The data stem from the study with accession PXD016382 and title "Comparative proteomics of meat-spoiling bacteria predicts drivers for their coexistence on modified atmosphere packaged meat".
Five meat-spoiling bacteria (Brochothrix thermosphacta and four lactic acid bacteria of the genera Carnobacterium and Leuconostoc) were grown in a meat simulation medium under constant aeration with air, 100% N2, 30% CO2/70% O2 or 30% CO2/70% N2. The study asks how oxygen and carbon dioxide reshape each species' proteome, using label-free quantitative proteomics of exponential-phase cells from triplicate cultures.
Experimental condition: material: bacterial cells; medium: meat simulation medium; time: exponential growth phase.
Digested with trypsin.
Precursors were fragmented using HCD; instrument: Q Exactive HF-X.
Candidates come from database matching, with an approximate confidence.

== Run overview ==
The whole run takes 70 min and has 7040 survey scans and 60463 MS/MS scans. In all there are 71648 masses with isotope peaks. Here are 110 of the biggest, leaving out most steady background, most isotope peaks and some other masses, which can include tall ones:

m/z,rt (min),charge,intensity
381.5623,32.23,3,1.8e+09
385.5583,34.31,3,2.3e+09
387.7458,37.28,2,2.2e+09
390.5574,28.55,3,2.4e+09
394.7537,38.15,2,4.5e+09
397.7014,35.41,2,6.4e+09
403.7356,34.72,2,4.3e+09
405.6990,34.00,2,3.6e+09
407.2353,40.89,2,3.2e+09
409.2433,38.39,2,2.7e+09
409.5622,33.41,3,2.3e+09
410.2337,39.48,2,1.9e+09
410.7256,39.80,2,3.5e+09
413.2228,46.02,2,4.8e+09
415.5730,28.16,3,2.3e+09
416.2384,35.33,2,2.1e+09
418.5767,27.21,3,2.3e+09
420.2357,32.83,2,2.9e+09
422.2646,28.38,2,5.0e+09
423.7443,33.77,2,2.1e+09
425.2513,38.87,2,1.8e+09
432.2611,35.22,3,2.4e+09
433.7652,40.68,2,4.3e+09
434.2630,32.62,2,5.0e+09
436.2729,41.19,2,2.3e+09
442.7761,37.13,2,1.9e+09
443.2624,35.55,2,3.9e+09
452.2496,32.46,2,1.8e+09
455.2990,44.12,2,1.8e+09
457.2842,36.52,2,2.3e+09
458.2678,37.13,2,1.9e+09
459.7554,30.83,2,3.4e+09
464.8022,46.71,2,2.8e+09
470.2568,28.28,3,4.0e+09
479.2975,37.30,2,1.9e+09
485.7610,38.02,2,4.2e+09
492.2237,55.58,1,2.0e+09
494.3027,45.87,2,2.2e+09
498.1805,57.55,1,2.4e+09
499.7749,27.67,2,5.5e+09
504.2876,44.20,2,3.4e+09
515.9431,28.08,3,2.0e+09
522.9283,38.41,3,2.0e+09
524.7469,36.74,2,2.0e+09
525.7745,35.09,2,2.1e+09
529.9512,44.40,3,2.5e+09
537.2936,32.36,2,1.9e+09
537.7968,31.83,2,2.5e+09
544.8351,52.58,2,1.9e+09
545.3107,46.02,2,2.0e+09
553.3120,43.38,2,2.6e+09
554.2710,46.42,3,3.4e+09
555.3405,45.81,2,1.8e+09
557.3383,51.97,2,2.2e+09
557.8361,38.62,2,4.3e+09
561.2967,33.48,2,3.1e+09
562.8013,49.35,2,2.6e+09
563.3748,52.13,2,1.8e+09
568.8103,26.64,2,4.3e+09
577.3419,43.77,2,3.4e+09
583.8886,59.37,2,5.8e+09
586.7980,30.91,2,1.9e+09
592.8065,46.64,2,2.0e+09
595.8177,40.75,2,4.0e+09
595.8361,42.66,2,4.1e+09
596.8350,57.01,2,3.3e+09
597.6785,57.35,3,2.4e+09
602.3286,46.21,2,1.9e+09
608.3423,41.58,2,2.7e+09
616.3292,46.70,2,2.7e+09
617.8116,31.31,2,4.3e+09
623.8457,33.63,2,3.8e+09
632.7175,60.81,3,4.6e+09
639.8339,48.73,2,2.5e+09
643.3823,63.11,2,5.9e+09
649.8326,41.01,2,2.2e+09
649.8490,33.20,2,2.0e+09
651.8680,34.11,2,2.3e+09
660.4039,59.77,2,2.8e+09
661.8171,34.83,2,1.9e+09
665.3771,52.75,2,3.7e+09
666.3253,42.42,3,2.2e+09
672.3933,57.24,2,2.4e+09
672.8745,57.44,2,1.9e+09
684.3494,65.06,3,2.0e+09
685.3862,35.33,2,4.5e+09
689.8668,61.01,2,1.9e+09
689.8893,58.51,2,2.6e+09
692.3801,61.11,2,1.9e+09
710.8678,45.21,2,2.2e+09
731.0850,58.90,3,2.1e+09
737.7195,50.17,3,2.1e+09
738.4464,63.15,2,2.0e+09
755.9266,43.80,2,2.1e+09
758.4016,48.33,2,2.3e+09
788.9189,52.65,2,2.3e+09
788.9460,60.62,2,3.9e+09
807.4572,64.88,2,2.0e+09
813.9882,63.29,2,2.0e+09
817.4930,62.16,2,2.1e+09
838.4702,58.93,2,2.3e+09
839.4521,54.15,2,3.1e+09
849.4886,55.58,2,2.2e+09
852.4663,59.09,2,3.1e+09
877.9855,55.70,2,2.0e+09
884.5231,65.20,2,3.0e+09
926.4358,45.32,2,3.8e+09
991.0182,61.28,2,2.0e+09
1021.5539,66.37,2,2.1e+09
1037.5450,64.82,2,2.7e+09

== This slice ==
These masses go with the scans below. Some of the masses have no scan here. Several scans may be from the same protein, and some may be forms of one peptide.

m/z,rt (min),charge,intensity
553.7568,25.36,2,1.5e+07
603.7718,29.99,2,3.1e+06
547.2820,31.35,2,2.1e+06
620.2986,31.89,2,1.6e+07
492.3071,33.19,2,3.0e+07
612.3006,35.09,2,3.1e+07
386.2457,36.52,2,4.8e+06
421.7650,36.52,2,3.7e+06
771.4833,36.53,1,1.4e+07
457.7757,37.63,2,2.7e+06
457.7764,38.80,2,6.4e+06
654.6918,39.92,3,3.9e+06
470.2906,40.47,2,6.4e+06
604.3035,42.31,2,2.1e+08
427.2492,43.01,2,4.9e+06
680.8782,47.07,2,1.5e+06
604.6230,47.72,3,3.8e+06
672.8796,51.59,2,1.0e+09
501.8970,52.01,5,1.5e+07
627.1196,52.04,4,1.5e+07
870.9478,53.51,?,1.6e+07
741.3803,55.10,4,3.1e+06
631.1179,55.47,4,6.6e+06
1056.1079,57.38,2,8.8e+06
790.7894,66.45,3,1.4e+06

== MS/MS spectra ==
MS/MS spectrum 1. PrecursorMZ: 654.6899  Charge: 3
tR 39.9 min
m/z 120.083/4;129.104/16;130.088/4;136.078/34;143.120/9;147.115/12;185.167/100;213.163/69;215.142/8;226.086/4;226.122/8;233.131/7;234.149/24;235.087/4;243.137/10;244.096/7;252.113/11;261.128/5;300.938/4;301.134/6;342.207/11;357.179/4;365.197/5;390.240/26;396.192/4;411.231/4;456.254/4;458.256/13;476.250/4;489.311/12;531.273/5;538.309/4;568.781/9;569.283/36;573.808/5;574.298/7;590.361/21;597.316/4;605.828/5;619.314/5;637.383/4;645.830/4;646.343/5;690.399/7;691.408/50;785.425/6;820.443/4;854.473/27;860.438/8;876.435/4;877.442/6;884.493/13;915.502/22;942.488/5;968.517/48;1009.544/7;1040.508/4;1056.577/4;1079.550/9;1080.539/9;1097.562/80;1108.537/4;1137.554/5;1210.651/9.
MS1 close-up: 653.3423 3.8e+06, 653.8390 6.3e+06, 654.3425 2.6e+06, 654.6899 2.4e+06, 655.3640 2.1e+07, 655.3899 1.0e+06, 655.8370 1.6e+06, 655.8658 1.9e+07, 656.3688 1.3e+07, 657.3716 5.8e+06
Labelled peaks:
y1 +K	147.115
y5	476.250
y9	915.502
y9^2	458.256
y12^2 +NVY	646.343
b8	785.425
b9 +V	884.493
y1-17	130.088
y10-17^2	531.273
a2	129.104
imm Y	136.078
Hits: {"VGLSDKANVYPQTLSGGQK": "strong"}
Probable co-eluting peptide: VLENYTTVGVSK (2+, m/z 655.36): b2 213.163, y2 234.149, b3 342.207, y4 390.240, b4 456.254, y5 489.311, y6 590.361, b5 619.314, y7 691.408, y8 854.473, y9 968.517, y10 1097.562, y11 1210.651

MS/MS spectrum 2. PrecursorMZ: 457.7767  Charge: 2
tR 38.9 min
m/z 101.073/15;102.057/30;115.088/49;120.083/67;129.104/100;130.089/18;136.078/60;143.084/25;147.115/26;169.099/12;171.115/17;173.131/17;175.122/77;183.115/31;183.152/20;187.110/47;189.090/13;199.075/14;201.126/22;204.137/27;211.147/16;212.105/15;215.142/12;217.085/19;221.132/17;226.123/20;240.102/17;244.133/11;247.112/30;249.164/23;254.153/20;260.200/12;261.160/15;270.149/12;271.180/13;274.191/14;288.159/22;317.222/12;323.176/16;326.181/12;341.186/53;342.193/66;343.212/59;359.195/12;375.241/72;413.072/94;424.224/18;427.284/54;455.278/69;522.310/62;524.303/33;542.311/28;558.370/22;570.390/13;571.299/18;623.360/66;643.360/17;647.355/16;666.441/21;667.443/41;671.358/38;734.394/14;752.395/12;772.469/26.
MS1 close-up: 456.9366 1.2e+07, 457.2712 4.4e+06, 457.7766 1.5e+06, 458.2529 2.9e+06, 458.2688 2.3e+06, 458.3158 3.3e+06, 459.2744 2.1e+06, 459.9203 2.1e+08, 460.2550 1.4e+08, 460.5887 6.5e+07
Labelled peaks:
y1 +K	147.115
y2 +G	204.137
y3 +I	317.222
y5 +QL	558.370
y7 +N[+0.9840]V	772.469
b2 +AA	143.084
y1-18	129.104
y1-17	130.089
y2-17	187.110
b3-18	240.102
a2	115.088
imm Q	101.073
Hits: {"AAN[+0.9840]VQLIGK": "moderate"}

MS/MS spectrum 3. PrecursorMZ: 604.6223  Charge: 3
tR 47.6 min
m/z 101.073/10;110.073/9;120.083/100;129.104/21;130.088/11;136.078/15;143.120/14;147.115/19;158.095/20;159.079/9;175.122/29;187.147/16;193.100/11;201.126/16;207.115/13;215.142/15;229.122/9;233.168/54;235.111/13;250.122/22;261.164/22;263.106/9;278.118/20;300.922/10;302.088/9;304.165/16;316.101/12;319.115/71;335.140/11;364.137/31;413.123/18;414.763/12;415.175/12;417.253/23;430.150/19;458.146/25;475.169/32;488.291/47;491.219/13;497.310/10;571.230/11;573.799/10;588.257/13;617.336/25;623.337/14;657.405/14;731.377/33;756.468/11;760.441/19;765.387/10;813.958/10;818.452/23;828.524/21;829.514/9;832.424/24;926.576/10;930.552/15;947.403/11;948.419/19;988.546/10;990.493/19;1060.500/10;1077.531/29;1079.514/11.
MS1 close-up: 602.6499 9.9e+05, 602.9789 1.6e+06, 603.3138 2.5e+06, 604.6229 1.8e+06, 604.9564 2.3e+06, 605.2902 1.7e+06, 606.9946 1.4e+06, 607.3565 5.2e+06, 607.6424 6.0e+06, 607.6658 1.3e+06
Labelled peaks: none
Hits: unassigned

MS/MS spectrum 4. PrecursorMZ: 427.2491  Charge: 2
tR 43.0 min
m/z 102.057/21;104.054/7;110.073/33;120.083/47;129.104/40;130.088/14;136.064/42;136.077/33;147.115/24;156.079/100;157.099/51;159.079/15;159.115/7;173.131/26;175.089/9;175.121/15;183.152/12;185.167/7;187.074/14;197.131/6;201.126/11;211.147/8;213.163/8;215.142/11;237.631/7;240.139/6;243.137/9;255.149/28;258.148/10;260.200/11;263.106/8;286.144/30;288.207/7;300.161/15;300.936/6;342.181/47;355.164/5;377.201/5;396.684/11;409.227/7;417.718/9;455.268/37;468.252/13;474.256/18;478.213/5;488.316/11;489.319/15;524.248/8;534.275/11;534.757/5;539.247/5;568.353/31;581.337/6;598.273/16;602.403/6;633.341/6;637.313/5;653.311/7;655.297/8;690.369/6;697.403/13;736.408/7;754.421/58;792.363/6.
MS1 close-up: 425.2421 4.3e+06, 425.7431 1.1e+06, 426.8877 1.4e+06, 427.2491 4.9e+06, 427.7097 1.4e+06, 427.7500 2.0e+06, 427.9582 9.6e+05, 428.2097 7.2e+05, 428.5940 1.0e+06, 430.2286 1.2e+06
Labelled peaks:
y1 +H	156.079
y2 +V	255.149
y3 +S	342.181
y4 +L	455.268
y5 +L	568.353
y6 +E	697.403
y7 +G	754.421
b2 +VG	157.099
b3 +E	286.144
y7-18	736.408
b6-18	581.337
a2	129.104
a3	258.148
int(GE-28)	159.079
int(LS-28)	173.131
int(GE)	187.074
int(LS)	201.126
int(EL-28)	215.142
int(EL)	243.137
int(GEL)	300.161
imm E	102.057
imm H	110.073
Hits: {"VGELLSVH": "very strong"}

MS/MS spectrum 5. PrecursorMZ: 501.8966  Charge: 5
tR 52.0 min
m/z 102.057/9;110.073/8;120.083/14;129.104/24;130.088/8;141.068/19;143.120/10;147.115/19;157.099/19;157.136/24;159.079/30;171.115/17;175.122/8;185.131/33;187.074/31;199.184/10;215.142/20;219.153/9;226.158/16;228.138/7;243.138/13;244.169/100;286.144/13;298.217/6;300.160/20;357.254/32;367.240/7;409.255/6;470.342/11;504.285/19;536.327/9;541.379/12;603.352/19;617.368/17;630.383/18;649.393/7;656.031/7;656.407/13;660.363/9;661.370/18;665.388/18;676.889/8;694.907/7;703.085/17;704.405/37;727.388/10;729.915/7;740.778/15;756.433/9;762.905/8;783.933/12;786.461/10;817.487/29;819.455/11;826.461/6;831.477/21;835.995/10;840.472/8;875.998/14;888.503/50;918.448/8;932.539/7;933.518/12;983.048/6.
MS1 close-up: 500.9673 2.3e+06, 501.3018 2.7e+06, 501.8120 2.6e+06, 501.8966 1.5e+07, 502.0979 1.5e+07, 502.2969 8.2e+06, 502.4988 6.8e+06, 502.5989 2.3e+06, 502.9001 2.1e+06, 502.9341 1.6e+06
Labelled peaks:
y1 +K	147.115
y2 +P	244.169
y3 +L	357.254
y4 +I	470.342
y5 +A	541.379
y6 +D	656.407
y13^2	729.915
y14^2 +I	786.461
y15^2 +V	835.995
y16^3 +H	603.352
y18^3 +SV	665.388
y19^3 +L	703.085
y20^3 +L	740.778
b2 +VG	157.099
b3 +E	286.144
b16^2	875.998
b18^2 +VD	983.048
y1-17	130.088
y2-18	226.158
a2	129.104
int(GEL)	300.160
imm E	102.057
imm H	110.073
Hits: {"VGELLSVHVIPRPHTDVDAILPK": "very strong"}
Probable co-eluting peptide: LALSLTIDR (2+, m/z 501.31): y1 175.122, b2 185.131, b3 298.217, y4 504.285, y5 617.368, y6 704.405, y7 817.487

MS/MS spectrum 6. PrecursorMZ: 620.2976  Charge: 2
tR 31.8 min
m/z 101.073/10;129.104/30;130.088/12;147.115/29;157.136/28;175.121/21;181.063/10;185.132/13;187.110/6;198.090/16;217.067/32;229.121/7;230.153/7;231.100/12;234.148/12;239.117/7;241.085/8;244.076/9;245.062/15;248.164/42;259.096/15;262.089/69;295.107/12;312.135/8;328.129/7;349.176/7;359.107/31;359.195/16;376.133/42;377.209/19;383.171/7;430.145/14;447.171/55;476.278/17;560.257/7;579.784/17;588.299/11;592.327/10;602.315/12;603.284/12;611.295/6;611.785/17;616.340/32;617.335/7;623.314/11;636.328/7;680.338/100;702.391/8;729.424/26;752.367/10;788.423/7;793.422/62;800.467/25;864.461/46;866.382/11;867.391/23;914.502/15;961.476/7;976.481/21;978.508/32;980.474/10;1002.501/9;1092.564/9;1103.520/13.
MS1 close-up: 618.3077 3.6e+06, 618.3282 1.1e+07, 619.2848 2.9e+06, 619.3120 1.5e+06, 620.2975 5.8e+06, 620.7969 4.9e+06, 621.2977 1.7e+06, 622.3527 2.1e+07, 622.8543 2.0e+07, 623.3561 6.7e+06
Labelled peaks:
y1 +K	147.115
y2 +T	248.164
y3 +E	377.209
y4 +V	476.278
y5 +M[+15.9949]	623.314
y6 +G	680.338
y7 +L	793.422
y8 +A	864.461
y9 +N	978.508
b2 +M[+15.9949]N	262.089
b3 +N	376.133
b4 +A	447.171
b5 +L	560.257
y1-18	129.104
y1-17	130.088
y2-18	230.153
y3-18	359.195
y6-64	616.340
y7-64	729.424
y8-64	800.467
y9-64	914.502
y9-17	961.476
b2-64	198.090
b2-18	244.076
b2-17	245.062
b3-64	312.135
b3-17	359.107
b4-64	383.171
b4-17	430.145
p-64^2	588.299
p-18^2	611.295
p-17^2	611.785
int(AL-28)	157.136
int(AL)	185.132
int(VE)	229.121
int(ET)	231.100
Hits: {"M[+15.9949]NNALGM[+15.9949]VETK": "very strong"}

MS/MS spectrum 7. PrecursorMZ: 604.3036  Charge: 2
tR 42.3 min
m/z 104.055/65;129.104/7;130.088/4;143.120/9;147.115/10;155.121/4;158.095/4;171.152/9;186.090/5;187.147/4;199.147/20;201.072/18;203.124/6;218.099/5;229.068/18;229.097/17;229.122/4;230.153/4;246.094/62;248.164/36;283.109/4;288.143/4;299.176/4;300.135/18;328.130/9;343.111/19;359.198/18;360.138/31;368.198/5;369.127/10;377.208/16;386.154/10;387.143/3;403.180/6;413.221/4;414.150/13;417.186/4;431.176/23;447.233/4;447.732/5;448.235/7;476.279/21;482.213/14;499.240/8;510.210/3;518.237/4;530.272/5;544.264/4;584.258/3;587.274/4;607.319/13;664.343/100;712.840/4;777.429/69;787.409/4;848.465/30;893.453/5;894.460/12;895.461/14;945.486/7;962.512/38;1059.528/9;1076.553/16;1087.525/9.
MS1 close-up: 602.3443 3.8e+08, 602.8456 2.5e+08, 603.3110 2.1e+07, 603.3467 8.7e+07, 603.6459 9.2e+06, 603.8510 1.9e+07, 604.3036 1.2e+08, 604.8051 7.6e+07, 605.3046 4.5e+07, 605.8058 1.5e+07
Relative to scan 6, the neutral mass is about 31.99 Da lighter. Shared peaks include that scan's y1, y2, y3 and y4.
Labelled peaks:
y1 +K	147.115
y2 +T	248.164
y3 +E	377.208
y4 +V	476.279
y5 +M	607.319
y6 +G	664.343
y7 +L	777.429
y8 +A	848.465
y9 +N	962.512
y10 +N	1076.553
b2 +MN	246.094
b3 +N	360.138
b4 +A	431.176
b5 +L	544.264
y1-18	129.104
y1-17	130.088
y2-18	230.153
y3-18	359.198
y9-17	945.486
y10-17	1059.528
y10-17^2	530.272
b2-17	229.068
b3-17	343.111
b4-17	414.150
b6-17	584.258
a2	218.099
a4	403.180
int(NA-28)	158.095
int(NA)	186.090
int(NN)	229.097
int(VE)	229.122
int(GMV)	288.143
int(NAL)	299.176
int(NNA)	300.135
int(NNAL)	413.221
int(GMVE)	417.186
imm M	104.055
Hits: {"MNNALGMVETK": "very strong"}

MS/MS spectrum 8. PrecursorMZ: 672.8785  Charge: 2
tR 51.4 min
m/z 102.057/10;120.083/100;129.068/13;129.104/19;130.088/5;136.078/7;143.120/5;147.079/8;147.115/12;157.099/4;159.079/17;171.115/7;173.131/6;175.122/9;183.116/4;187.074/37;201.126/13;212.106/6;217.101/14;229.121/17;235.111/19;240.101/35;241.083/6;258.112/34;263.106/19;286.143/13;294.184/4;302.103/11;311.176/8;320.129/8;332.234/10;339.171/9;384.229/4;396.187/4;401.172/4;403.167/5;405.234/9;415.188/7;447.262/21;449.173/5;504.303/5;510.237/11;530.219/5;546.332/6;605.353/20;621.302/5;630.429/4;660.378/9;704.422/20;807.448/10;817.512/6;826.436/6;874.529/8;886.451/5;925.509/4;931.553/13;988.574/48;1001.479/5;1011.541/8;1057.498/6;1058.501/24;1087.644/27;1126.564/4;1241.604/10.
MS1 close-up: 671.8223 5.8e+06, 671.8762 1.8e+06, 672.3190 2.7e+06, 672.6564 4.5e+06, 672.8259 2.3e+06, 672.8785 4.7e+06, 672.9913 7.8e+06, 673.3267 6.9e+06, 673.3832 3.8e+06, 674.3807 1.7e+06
Labelled peaks:
y1 +R	175.122
y3 +MV	405.234
y4 +V	504.303
y5 +T	605.353
y6 +V	704.422
y7 +L	817.512
y8 +G	874.529
y9 +G	931.553
y10 +G	988.574
y11 +V	1087.644
b2 +EQ	258.112
b2-18	240.101
b2-17	241.083
b3-18	339.171
b6-18	510.237
a1	102.057
Hits: {"EQVGGGLVTVMVR": "very strong"}

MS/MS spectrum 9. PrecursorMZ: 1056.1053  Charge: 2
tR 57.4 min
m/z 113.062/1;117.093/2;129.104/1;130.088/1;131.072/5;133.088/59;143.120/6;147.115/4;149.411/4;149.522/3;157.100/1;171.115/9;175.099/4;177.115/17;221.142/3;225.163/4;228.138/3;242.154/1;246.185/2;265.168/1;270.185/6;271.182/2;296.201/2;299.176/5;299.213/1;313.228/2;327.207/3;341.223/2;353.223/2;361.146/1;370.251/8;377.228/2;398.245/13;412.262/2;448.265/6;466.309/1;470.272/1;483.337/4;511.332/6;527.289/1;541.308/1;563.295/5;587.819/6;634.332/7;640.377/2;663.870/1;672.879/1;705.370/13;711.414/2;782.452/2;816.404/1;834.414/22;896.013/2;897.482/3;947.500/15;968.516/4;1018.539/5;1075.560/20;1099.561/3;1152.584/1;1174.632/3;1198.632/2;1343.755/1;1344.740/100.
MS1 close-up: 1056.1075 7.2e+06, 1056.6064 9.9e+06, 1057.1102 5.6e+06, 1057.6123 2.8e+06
Labelled peaks:
b2 +GL	171.115
b3 +V	270.185
b4 +G	327.207
b5 +A	398.245
b6 +I	511.332
b7 +E	640.377
b8 +A	711.414
b9 +A	782.452
b10 +D	897.482
b11 +A	968.516
b12 +M	1099.561
b13 +V	1198.632
b14^2 +K	663.870
y4-18	412.262
a2	143.120
a4	299.213
a5	370.251
a6	483.337
Hits: {"GLVGAIEAADAMVKAANVQLIG": "strong"}

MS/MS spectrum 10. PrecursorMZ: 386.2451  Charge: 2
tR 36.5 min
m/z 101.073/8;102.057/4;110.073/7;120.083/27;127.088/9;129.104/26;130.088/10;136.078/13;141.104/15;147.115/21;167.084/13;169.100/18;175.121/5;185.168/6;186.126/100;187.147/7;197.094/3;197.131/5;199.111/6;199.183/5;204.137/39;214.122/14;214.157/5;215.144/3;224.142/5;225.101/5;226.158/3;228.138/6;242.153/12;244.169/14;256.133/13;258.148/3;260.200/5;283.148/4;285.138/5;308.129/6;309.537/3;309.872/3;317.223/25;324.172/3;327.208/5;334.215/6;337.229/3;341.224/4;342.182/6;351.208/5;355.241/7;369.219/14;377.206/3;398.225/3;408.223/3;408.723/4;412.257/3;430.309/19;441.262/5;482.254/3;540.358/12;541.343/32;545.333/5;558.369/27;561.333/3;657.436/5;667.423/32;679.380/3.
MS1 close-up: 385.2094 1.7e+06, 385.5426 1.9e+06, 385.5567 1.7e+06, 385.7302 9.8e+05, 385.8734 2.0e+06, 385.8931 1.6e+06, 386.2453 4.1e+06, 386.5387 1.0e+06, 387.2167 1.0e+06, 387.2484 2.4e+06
Labelled peaks:
y1 +K	147.115
y2 +G	204.137
y3 +I	317.223
y4 +L	430.309
y5 +Q	558.369
y6 +V	657.436
b2 +NV	214.122
b3 +Q	342.182
y1-18	129.104
y1-17	130.088
y5-17	541.343
b2-17	197.094
b3-18	324.172
a2	186.126
int(QL-28)	214.157
int(VQ)	228.138
int(QL)	242.153
int(VQL)	341.224
int(QLI)	355.241
imm Q	101.073
Hits: {"NVQLIGK": "very strong"}

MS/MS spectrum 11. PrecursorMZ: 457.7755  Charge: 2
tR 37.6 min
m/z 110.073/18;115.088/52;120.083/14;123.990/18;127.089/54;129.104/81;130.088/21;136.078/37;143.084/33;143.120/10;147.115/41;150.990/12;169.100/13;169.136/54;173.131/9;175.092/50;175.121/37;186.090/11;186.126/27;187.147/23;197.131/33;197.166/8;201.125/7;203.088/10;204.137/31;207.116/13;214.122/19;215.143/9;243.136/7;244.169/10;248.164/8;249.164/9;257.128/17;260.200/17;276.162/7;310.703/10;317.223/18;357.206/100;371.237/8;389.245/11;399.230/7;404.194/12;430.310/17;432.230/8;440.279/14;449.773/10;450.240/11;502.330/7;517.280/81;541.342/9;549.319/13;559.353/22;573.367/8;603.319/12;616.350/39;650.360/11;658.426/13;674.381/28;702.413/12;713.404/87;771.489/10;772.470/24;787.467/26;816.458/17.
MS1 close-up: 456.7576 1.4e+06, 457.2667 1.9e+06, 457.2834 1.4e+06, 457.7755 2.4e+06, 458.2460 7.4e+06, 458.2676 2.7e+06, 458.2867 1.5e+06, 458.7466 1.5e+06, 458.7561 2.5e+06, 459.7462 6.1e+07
Relative to scan 10, the neutral mass is about 143.06 Da heavier. Shared peaks include that scan's y1, y2, y3 and y4.
Labelled peaks:
y1 +K	147.115
y2 +G	204.137
y3 +I	317.223
y4 +L	430.310
y5 +Q[+0.9840]	559.353
y6 +V	658.426
y7 +N	772.470
b2 +AA	143.084
b3 +N	257.128
y1-18	129.104
y1-17	130.088
y2-18	186.126
a2	115.088
Hits: {"AANVQ[+0.9840]LIGK": "very strong"}

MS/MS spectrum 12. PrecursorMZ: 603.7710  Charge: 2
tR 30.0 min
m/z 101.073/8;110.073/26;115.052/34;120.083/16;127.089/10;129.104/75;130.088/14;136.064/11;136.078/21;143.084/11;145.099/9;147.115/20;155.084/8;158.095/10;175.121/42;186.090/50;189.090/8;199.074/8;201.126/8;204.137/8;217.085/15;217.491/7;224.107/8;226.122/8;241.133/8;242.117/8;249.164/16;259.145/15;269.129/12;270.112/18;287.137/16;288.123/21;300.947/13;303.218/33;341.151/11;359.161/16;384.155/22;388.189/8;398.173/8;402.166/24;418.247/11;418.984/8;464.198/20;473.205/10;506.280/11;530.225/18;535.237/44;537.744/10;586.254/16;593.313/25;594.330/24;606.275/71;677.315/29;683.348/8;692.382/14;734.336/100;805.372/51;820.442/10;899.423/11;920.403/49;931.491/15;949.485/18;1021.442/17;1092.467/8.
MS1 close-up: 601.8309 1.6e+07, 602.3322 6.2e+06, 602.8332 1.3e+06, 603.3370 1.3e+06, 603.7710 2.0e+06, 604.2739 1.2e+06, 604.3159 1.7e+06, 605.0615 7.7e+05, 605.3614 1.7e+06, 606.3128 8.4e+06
Labelled peaks:
y1 +R	175.121
y3 +C[+57.0215]E	464.198
y4 +A	535.237
y5 +A	606.275
y6 +A	677.315
y7 +G	734.336
y8 +A	805.372
y9 +D	920.403
y10 +T	1021.442
b1 +[+43.0058]-A	115.052
b2 +A	186.090
b3 +T	287.137
b4 +D	402.166
b5 +A	473.205
b6 +G	530.225
y7-17^2	359.161
y11-18^2	537.744
b3-18	269.129
b4-18	384.155
a2	158.095
a3	259.145
int(AA)	143.084
int(TD-28)	189.090
int(TD-18)	199.074
int(TD)	217.085
int(ATD-18)	270.112
int(ATD)	288.123
Hits: {"[+43.0058]-AATDAGAAAC[+57.0215]ER": "strong"}

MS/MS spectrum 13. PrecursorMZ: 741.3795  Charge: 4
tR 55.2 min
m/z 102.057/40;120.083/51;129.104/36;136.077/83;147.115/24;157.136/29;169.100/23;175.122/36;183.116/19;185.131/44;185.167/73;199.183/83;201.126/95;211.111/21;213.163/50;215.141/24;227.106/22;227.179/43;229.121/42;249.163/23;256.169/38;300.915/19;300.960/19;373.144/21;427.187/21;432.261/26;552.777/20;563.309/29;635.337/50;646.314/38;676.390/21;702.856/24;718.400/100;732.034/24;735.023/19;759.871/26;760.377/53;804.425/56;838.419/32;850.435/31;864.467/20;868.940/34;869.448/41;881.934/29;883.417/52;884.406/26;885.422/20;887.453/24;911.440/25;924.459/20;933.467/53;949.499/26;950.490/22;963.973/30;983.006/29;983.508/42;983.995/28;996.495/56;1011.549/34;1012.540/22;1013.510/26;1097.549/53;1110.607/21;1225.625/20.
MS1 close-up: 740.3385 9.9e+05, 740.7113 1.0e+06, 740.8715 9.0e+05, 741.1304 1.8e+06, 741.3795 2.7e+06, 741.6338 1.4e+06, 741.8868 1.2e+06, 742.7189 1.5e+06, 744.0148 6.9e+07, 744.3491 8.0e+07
Labelled peaks:
y1 +R	175.122
y5	635.337
y7 +TK	864.467
y8 +F	1011.549
y9 +V	1110.607
y12^2 +PEV	718.400
y14^2 +GD	804.425
y15^2 +E	868.940
y16^2 +E	933.467
y17^2 +V	983.006
b2 +VI	213.163
b8	883.417
b9 +I	996.495
y16-18^2	924.459
a2	185.167
imm E	102.057
imm F	120.083
imm Y	136.077
y15^2 isotope	869.448
y17^2 isotope	983.508
Hits: {"VIFMDGGYIVEEGDPEVVFTKPEHPR as its M+2 isotope": "strong"}

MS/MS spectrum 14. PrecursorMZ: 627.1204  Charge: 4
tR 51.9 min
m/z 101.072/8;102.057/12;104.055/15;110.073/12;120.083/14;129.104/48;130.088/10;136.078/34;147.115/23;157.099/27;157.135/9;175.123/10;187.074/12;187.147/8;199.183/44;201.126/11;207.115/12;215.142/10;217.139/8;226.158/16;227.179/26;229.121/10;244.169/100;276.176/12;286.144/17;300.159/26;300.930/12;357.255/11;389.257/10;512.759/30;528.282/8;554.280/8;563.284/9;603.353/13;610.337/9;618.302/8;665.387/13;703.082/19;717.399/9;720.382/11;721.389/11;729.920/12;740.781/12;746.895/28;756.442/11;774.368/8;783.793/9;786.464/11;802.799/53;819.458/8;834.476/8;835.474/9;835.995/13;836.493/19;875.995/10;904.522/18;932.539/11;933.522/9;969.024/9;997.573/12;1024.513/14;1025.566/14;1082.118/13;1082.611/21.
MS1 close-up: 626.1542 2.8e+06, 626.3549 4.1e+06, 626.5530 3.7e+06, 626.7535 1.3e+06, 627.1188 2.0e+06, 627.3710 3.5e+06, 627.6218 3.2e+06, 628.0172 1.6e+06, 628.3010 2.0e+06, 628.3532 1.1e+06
The same neutral mass as scan 5, at another charge and at about the same time. Shared peaks include scan 5's y3, y13^2, y14^2, y15^2, y16^3, y18^3, y19^3 and y20^3.
Labelled peaks:
y1 +K	147.115
y2 +P	244.169
y3 +L	357.255
y13^2	729.920
y14^2 +I	786.464
y15^2 +V	835.995
y16^2 +H	904.522
y16^3	603.353
y18^2 +SV	997.573
y18^3	665.387
y19^3 +L	703.082
y20^3 +L	740.781
y21^3 +E	783.793
y22^3 +G	802.799
b2 +VG	157.099
b3 +E	286.144
b8	835.474
b16^2	875.995
y1-17	130.088
y2-18	226.158
a2	129.104
int(GE)	187.074
int(LL-28)	199.183
int(LS)	201.126
int(LL)	227.179
int(GEL)	300.159
imm E	102.057
imm H	110.073
y15^2 isotope	836.493
Hits: {"VGELLSVHVIPRPHTDVDAILPK": "very strong"}

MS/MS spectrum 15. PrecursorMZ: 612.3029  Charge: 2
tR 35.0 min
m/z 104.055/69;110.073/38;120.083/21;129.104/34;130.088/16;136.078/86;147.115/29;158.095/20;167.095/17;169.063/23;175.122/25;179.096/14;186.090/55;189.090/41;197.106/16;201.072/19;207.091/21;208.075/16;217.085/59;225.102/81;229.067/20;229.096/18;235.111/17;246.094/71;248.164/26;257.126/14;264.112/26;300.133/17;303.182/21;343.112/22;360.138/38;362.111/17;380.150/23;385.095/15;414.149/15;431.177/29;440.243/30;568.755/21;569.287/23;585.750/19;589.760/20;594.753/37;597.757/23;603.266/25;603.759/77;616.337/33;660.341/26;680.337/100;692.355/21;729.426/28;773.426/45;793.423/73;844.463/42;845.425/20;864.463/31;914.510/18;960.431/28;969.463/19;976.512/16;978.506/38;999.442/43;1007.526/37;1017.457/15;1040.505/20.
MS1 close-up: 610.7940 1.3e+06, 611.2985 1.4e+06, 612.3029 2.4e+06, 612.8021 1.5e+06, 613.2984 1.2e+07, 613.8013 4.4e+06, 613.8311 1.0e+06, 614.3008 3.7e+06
Against scan 6, this peptide measures about 15.99 Da lighter. Recurring here: that scan's y1, y2, y6, y7, y8 and y9. Shifted by that mass: that scan's b2 to 246.094, b3 to 360.138, b4 to 431.177.
Labelled peaks:
y1 +K	147.115
y2 +T	248.164
y6	680.337
y7 +L	793.423
y8 +A	864.463
y9 +N	978.506
b2 +MN	246.094
b3 +N	360.138
b4 +A	431.177
y1-18	129.104
y1-17	130.088
y6-64	616.337
y7-64	729.426
y9-64	914.510
b2-17	229.067
b3-17	343.112
b4-17	414.149
int(NNA)	300.133
imm M	104.055
Hits: {"MNNALGM[+15.9949]VETK": "very strong"}

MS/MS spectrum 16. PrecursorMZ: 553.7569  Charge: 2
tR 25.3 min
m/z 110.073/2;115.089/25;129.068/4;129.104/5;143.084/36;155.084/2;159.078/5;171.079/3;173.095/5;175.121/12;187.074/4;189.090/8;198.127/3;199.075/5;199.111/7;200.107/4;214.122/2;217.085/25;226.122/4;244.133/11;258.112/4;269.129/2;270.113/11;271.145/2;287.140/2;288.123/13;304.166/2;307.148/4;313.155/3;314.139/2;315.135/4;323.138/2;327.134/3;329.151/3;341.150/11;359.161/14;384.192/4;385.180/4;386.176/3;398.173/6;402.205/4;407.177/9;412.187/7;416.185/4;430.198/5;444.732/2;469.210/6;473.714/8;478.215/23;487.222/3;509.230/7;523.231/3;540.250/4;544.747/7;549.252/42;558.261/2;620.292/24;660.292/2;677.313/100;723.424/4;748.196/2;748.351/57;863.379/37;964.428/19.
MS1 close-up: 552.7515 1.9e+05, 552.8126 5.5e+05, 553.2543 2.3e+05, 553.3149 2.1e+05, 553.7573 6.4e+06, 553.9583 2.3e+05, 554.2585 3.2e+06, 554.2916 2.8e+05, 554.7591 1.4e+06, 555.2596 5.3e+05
Labelled peaks:
y1 +R	175.121
y2 +E	304.166
y3 +C	407.177
y4 +A	478.215
y5 +A	549.252
y6 +A	620.292
y7 +G	677.313
y8 +A	748.351
y9 +D	863.379
y10 +T	964.428
b2 +AA	143.084
b3 +T	244.133
b4 +D	359.161
b5 +A	430.198
b6 +G	487.222
b7 +A	558.261
y2-17	287.140
y7-17	660.292
y10-18^2	473.714
y11-18^2	509.230
b3-18	226.122
b4-18	341.150
b5-18	412.187
b6-18	469.210
b7-18	540.250
a2	115.089
a5	402.205
p-18^2	544.747
int(AG)	129.068
int(AT-18)	155.084
int(DA-28)	159.078
int(AT)	173.095
int(DA)	187.074
int(TD-28)	189.090
int(TD-18)	199.075
int(AGA)	200.107
int(AAA)	214.122
int(TD)	217.085
int(ATD-18)	270.113
int(AGAA)	271.145
int(ATD)	288.123
int(DAGA)	315.135
Hits: {"AATDAGAAACER": "very strong"}

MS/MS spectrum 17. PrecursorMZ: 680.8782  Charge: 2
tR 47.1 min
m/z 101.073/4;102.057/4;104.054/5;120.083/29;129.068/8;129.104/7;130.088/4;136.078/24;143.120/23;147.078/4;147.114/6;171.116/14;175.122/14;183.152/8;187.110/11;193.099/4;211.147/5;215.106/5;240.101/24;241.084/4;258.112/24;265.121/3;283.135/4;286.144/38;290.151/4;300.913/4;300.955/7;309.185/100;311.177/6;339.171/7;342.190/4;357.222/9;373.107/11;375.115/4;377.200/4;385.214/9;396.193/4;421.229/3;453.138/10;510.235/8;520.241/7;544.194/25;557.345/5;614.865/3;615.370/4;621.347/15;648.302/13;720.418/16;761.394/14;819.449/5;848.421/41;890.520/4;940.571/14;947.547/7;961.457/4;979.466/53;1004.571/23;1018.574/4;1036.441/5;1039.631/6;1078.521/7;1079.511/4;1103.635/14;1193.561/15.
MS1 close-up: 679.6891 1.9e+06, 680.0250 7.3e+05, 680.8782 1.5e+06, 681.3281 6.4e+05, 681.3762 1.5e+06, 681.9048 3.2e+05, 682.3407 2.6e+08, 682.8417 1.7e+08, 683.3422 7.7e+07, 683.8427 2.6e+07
Against scan 8, this peptide measures about 16.00 Da heavier. Recurring here: scan 8's b2 and y1. Moved by the same mass: scan 8's y3 to 421.229, y5 to 621.347, y6 to 720.418, y8 to 890.520, y9 to 947.547.
Labelled peaks:
y1 +R	175.122
y3 +M[+15.9949]V	421.229
y5 +TV	621.347
y6 +V	720.418
y8 +GL	890.520
y9 +G	947.547
y10 +G	1004.571
y11 +V	1103.635
b2 +EQ	258.112
y5-64	557.345
y10-64	940.571
b2-18	240.101
b2-17	241.084
b3-18	339.171
b4-18	396.193
b6-18	510.235
a1	102.057
imm Q	101.073
imm M	104.054
Hits: {"EQVGGGLVTVM[+15.9949]VR": "very strong"}

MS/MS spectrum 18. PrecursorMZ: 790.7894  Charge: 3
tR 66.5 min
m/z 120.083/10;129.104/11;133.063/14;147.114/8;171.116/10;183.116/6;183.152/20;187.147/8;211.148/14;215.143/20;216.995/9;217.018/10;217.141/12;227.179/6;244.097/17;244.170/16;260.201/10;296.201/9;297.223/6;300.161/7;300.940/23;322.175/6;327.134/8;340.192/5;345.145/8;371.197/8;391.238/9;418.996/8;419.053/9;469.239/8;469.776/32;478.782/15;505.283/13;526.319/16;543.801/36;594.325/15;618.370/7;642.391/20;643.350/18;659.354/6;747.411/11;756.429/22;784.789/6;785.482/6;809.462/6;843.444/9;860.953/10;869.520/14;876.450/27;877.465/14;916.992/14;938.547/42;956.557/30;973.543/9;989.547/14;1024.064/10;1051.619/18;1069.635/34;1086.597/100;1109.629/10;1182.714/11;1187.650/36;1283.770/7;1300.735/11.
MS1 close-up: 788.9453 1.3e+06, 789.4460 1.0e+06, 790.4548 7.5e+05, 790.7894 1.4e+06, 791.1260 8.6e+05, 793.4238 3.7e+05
Labelled peaks: none
Hits: unknown

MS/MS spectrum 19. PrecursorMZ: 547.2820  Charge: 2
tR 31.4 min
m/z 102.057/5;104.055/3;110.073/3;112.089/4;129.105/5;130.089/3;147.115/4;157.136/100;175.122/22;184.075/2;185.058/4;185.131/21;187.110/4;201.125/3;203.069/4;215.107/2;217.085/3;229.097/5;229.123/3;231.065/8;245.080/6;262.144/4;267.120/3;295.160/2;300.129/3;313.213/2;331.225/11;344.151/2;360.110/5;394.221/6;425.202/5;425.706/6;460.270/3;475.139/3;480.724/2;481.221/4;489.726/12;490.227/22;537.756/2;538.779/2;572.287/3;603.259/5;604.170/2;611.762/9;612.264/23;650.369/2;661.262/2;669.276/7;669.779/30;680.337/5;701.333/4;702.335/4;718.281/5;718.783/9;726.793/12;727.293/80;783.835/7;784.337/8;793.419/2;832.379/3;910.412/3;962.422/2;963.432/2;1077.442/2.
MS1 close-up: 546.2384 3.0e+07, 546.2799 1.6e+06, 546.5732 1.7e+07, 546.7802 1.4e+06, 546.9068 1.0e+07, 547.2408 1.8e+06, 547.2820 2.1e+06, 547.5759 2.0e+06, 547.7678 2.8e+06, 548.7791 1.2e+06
Labelled peaks:
y1 +K	147.115
y6	680.337
y7 +L	793.419
b2 +NN	229.097
b3 +A	300.129
y1-18	129.105
y1-17	130.089
imm E	102.057
imm M	104.055
Hits: {"NNALGM[+15.9949]VETK as its M+1 isotope": "very weak"}

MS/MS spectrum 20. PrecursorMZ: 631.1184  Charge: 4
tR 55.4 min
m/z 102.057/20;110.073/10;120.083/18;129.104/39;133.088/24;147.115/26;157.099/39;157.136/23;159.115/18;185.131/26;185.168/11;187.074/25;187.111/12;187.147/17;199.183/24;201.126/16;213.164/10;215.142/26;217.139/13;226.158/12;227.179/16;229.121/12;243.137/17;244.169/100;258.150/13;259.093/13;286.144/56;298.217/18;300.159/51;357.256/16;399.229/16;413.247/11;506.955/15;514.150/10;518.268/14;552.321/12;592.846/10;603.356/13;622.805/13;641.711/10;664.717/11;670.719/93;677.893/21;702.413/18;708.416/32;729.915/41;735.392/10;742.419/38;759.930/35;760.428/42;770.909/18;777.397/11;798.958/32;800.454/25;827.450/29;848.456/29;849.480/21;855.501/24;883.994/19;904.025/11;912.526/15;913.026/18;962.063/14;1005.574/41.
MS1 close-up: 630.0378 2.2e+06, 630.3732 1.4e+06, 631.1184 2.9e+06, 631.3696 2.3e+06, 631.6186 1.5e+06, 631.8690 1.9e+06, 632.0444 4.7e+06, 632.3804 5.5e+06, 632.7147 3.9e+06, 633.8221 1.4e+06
Against scan 14, the neutral mass is about 15.99 Da heavier. Recurring here: scan 14's b2, b3, y1, y2, y3 and y13^2. Moved by the same mass, divided by the ion's charge: that scan's b16^2 to 883.994, y16^2 to 912.526, y18^2 to 1005.574, y18^3 to 670.719, y19^3 to 708.416.
Labelled peaks:
y1 +K	147.115
y2 +P	244.169
y3 +L	357.256
y13^2	729.915
y16^2 +H[+15.9949]VI	912.526
y17^2 +V	962.063
y17^3	641.711
y18^2 +S	1005.574
y18^3	670.719
y19^3 +L	708.416
b2 +VG	157.099
b3 +E	286.144
b4 +L	399.229
b16^2	883.994
y2-18	226.158
a2	129.104
a3	258.150
int(AIL)	298.217
int(GEL)	300.159
int(GELL)	413.247
imm E	102.057
imm H	110.073
y16^2 isotope	913.026
Hits: {"VGELLSVH[+15.9949]VIPRPHTDVDAILPK": "moderate"}

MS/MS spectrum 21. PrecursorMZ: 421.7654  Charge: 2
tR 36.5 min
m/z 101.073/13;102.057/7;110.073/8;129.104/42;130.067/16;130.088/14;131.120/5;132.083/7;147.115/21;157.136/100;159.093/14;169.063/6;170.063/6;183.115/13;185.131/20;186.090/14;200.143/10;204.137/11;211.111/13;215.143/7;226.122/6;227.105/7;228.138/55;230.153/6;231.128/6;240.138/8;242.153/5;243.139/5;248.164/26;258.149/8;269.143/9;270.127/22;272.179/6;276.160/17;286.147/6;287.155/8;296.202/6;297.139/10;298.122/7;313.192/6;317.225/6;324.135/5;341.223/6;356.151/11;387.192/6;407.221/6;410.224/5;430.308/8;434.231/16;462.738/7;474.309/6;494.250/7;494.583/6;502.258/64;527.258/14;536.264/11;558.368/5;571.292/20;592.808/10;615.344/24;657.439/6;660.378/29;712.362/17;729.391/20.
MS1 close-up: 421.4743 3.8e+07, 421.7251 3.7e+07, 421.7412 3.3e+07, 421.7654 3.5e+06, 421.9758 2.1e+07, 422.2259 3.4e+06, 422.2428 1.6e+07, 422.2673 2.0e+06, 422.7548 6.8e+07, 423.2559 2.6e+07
Against scan 10, the neutral mass is about 71.04 Da heavier. The two peak together, so the shorter may have broken off the longer in the ion source. The peaks in common include scan 10's y1, y2, y3, y4, y5 and y6.
Labelled peaks:
y1 +K	147.115
y2 +G	204.137
y3 +I	317.225
y4 +L	430.308
y5 +Q	558.368
y6 +V	657.439
b2 +AN	186.090
y1-18	129.104
y1-17	130.088
b2-17	169.063
imm Q	101.073
Hits: {"ANVQLIGK": "strong"}

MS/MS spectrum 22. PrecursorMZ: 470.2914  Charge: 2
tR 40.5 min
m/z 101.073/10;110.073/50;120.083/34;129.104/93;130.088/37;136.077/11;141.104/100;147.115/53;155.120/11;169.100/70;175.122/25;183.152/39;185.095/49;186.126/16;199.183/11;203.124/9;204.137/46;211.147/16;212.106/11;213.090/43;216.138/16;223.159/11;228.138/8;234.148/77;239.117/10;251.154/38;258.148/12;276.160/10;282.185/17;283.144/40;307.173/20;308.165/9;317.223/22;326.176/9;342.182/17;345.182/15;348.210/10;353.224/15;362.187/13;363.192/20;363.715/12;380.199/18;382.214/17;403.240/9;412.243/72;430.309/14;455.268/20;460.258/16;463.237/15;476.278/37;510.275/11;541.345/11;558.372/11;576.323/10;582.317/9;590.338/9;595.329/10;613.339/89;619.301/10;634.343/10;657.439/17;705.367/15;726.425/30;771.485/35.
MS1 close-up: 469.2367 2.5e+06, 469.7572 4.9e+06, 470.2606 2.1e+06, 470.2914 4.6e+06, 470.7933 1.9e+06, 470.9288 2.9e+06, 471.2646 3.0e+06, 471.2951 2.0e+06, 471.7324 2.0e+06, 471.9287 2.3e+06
Against scan 11, this peptide measures about 25.03 Da heavier. Shared peaks include that scan's y1, y2, y3 and y4.
Labelled peaks:
y1 +K	147.115
y2 +G	204.137
y3 +I	317.223
y4 +L	430.309
y5 +Q	558.372
y6 +V	657.439
y7 +N	771.485
b2 +[+26.0157]-AA	169.100
b3 +N	283.144
b4 +V	382.214
b5 +Q	510.275
y1-18	129.104
y1-17	130.088
y2-18	186.126
y5-17	541.345
a2	141.104
int(NVQ)	342.182
int(NVQL)	455.268
imm Q	101.073
Hits: {"[+26.0157]-AANVQLIGK": "strong"}

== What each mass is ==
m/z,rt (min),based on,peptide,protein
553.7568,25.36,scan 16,AATDAGAAACER,eutM
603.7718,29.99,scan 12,[+43.0058]-AATDAGAAAC[+57.0215]ER,eutM
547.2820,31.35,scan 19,NNALGM[+15.9949]VETK as its M+1 isotope (only a guess),"eutM, if the peptide is right"
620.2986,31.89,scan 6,M[+15.9949]NNALGM[+15.9949]VETK,eutM
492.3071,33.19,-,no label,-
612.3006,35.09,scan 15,MNNALGM[+15.9949]VETK,eutM
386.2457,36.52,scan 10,NVQLIGK,eutM
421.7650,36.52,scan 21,ANVQLIGK,eutM
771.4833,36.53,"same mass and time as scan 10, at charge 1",NVQLIGK,eutM
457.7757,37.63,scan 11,AANVQ[+0.9840]LIGK,eutM
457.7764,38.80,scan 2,AAN[+0.9840]VQLIGK (uncertain),"eutM, if the peptide is right"
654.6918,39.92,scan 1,VGLSDKANVYPQTLSGGQK,artR
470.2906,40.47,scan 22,[+26.0157]-AANVQLIGK,eutM
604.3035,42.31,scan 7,MNNALGMVETK,eutM
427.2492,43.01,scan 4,VGELLSVH,eutM
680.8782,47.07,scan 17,EQVGGGLVTVM[+15.9949]VR,eutM
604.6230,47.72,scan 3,no label,-
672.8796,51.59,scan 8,EQVGGGLVTVMVR,eutM
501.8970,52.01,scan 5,VGELLSVHVIPRPHTDVDAILPK,eutM
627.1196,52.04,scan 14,VGELLSVHVIPRPHTDVDAILPK,eutM
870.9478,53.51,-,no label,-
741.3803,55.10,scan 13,VIFMDGGYIVEEGDPEVVFTKPEHPR as its M+2 isotope,artR
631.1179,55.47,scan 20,VGELLSVH[+15.9949]VIPRPHTDVDAILPK (uncertain),"eutM, if the peptide is right"
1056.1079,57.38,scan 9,GLVGAIEAADAMVKAANVQLIG,eutM
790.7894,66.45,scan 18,no label,-

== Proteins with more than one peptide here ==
- Scans 1 and 13: 2 peptides of Amino acid ABC transporter ATP-binding protein (artR, A0A1D2K1V2). These scans cover residues 126-144 and 208-233 of its 242 residues.
- Scans 4, 5, 6, 7, 8, 9, 10, 11, 12, 14, 15, 16, 17, 21 and 22: 9 peptides of BMC domain-containing protein (eutM, A0A1D2LKC2). These scans cover residues 1-47 and 55-89 of its 89 residues. Scans 2, 19 and 20 may belong here too.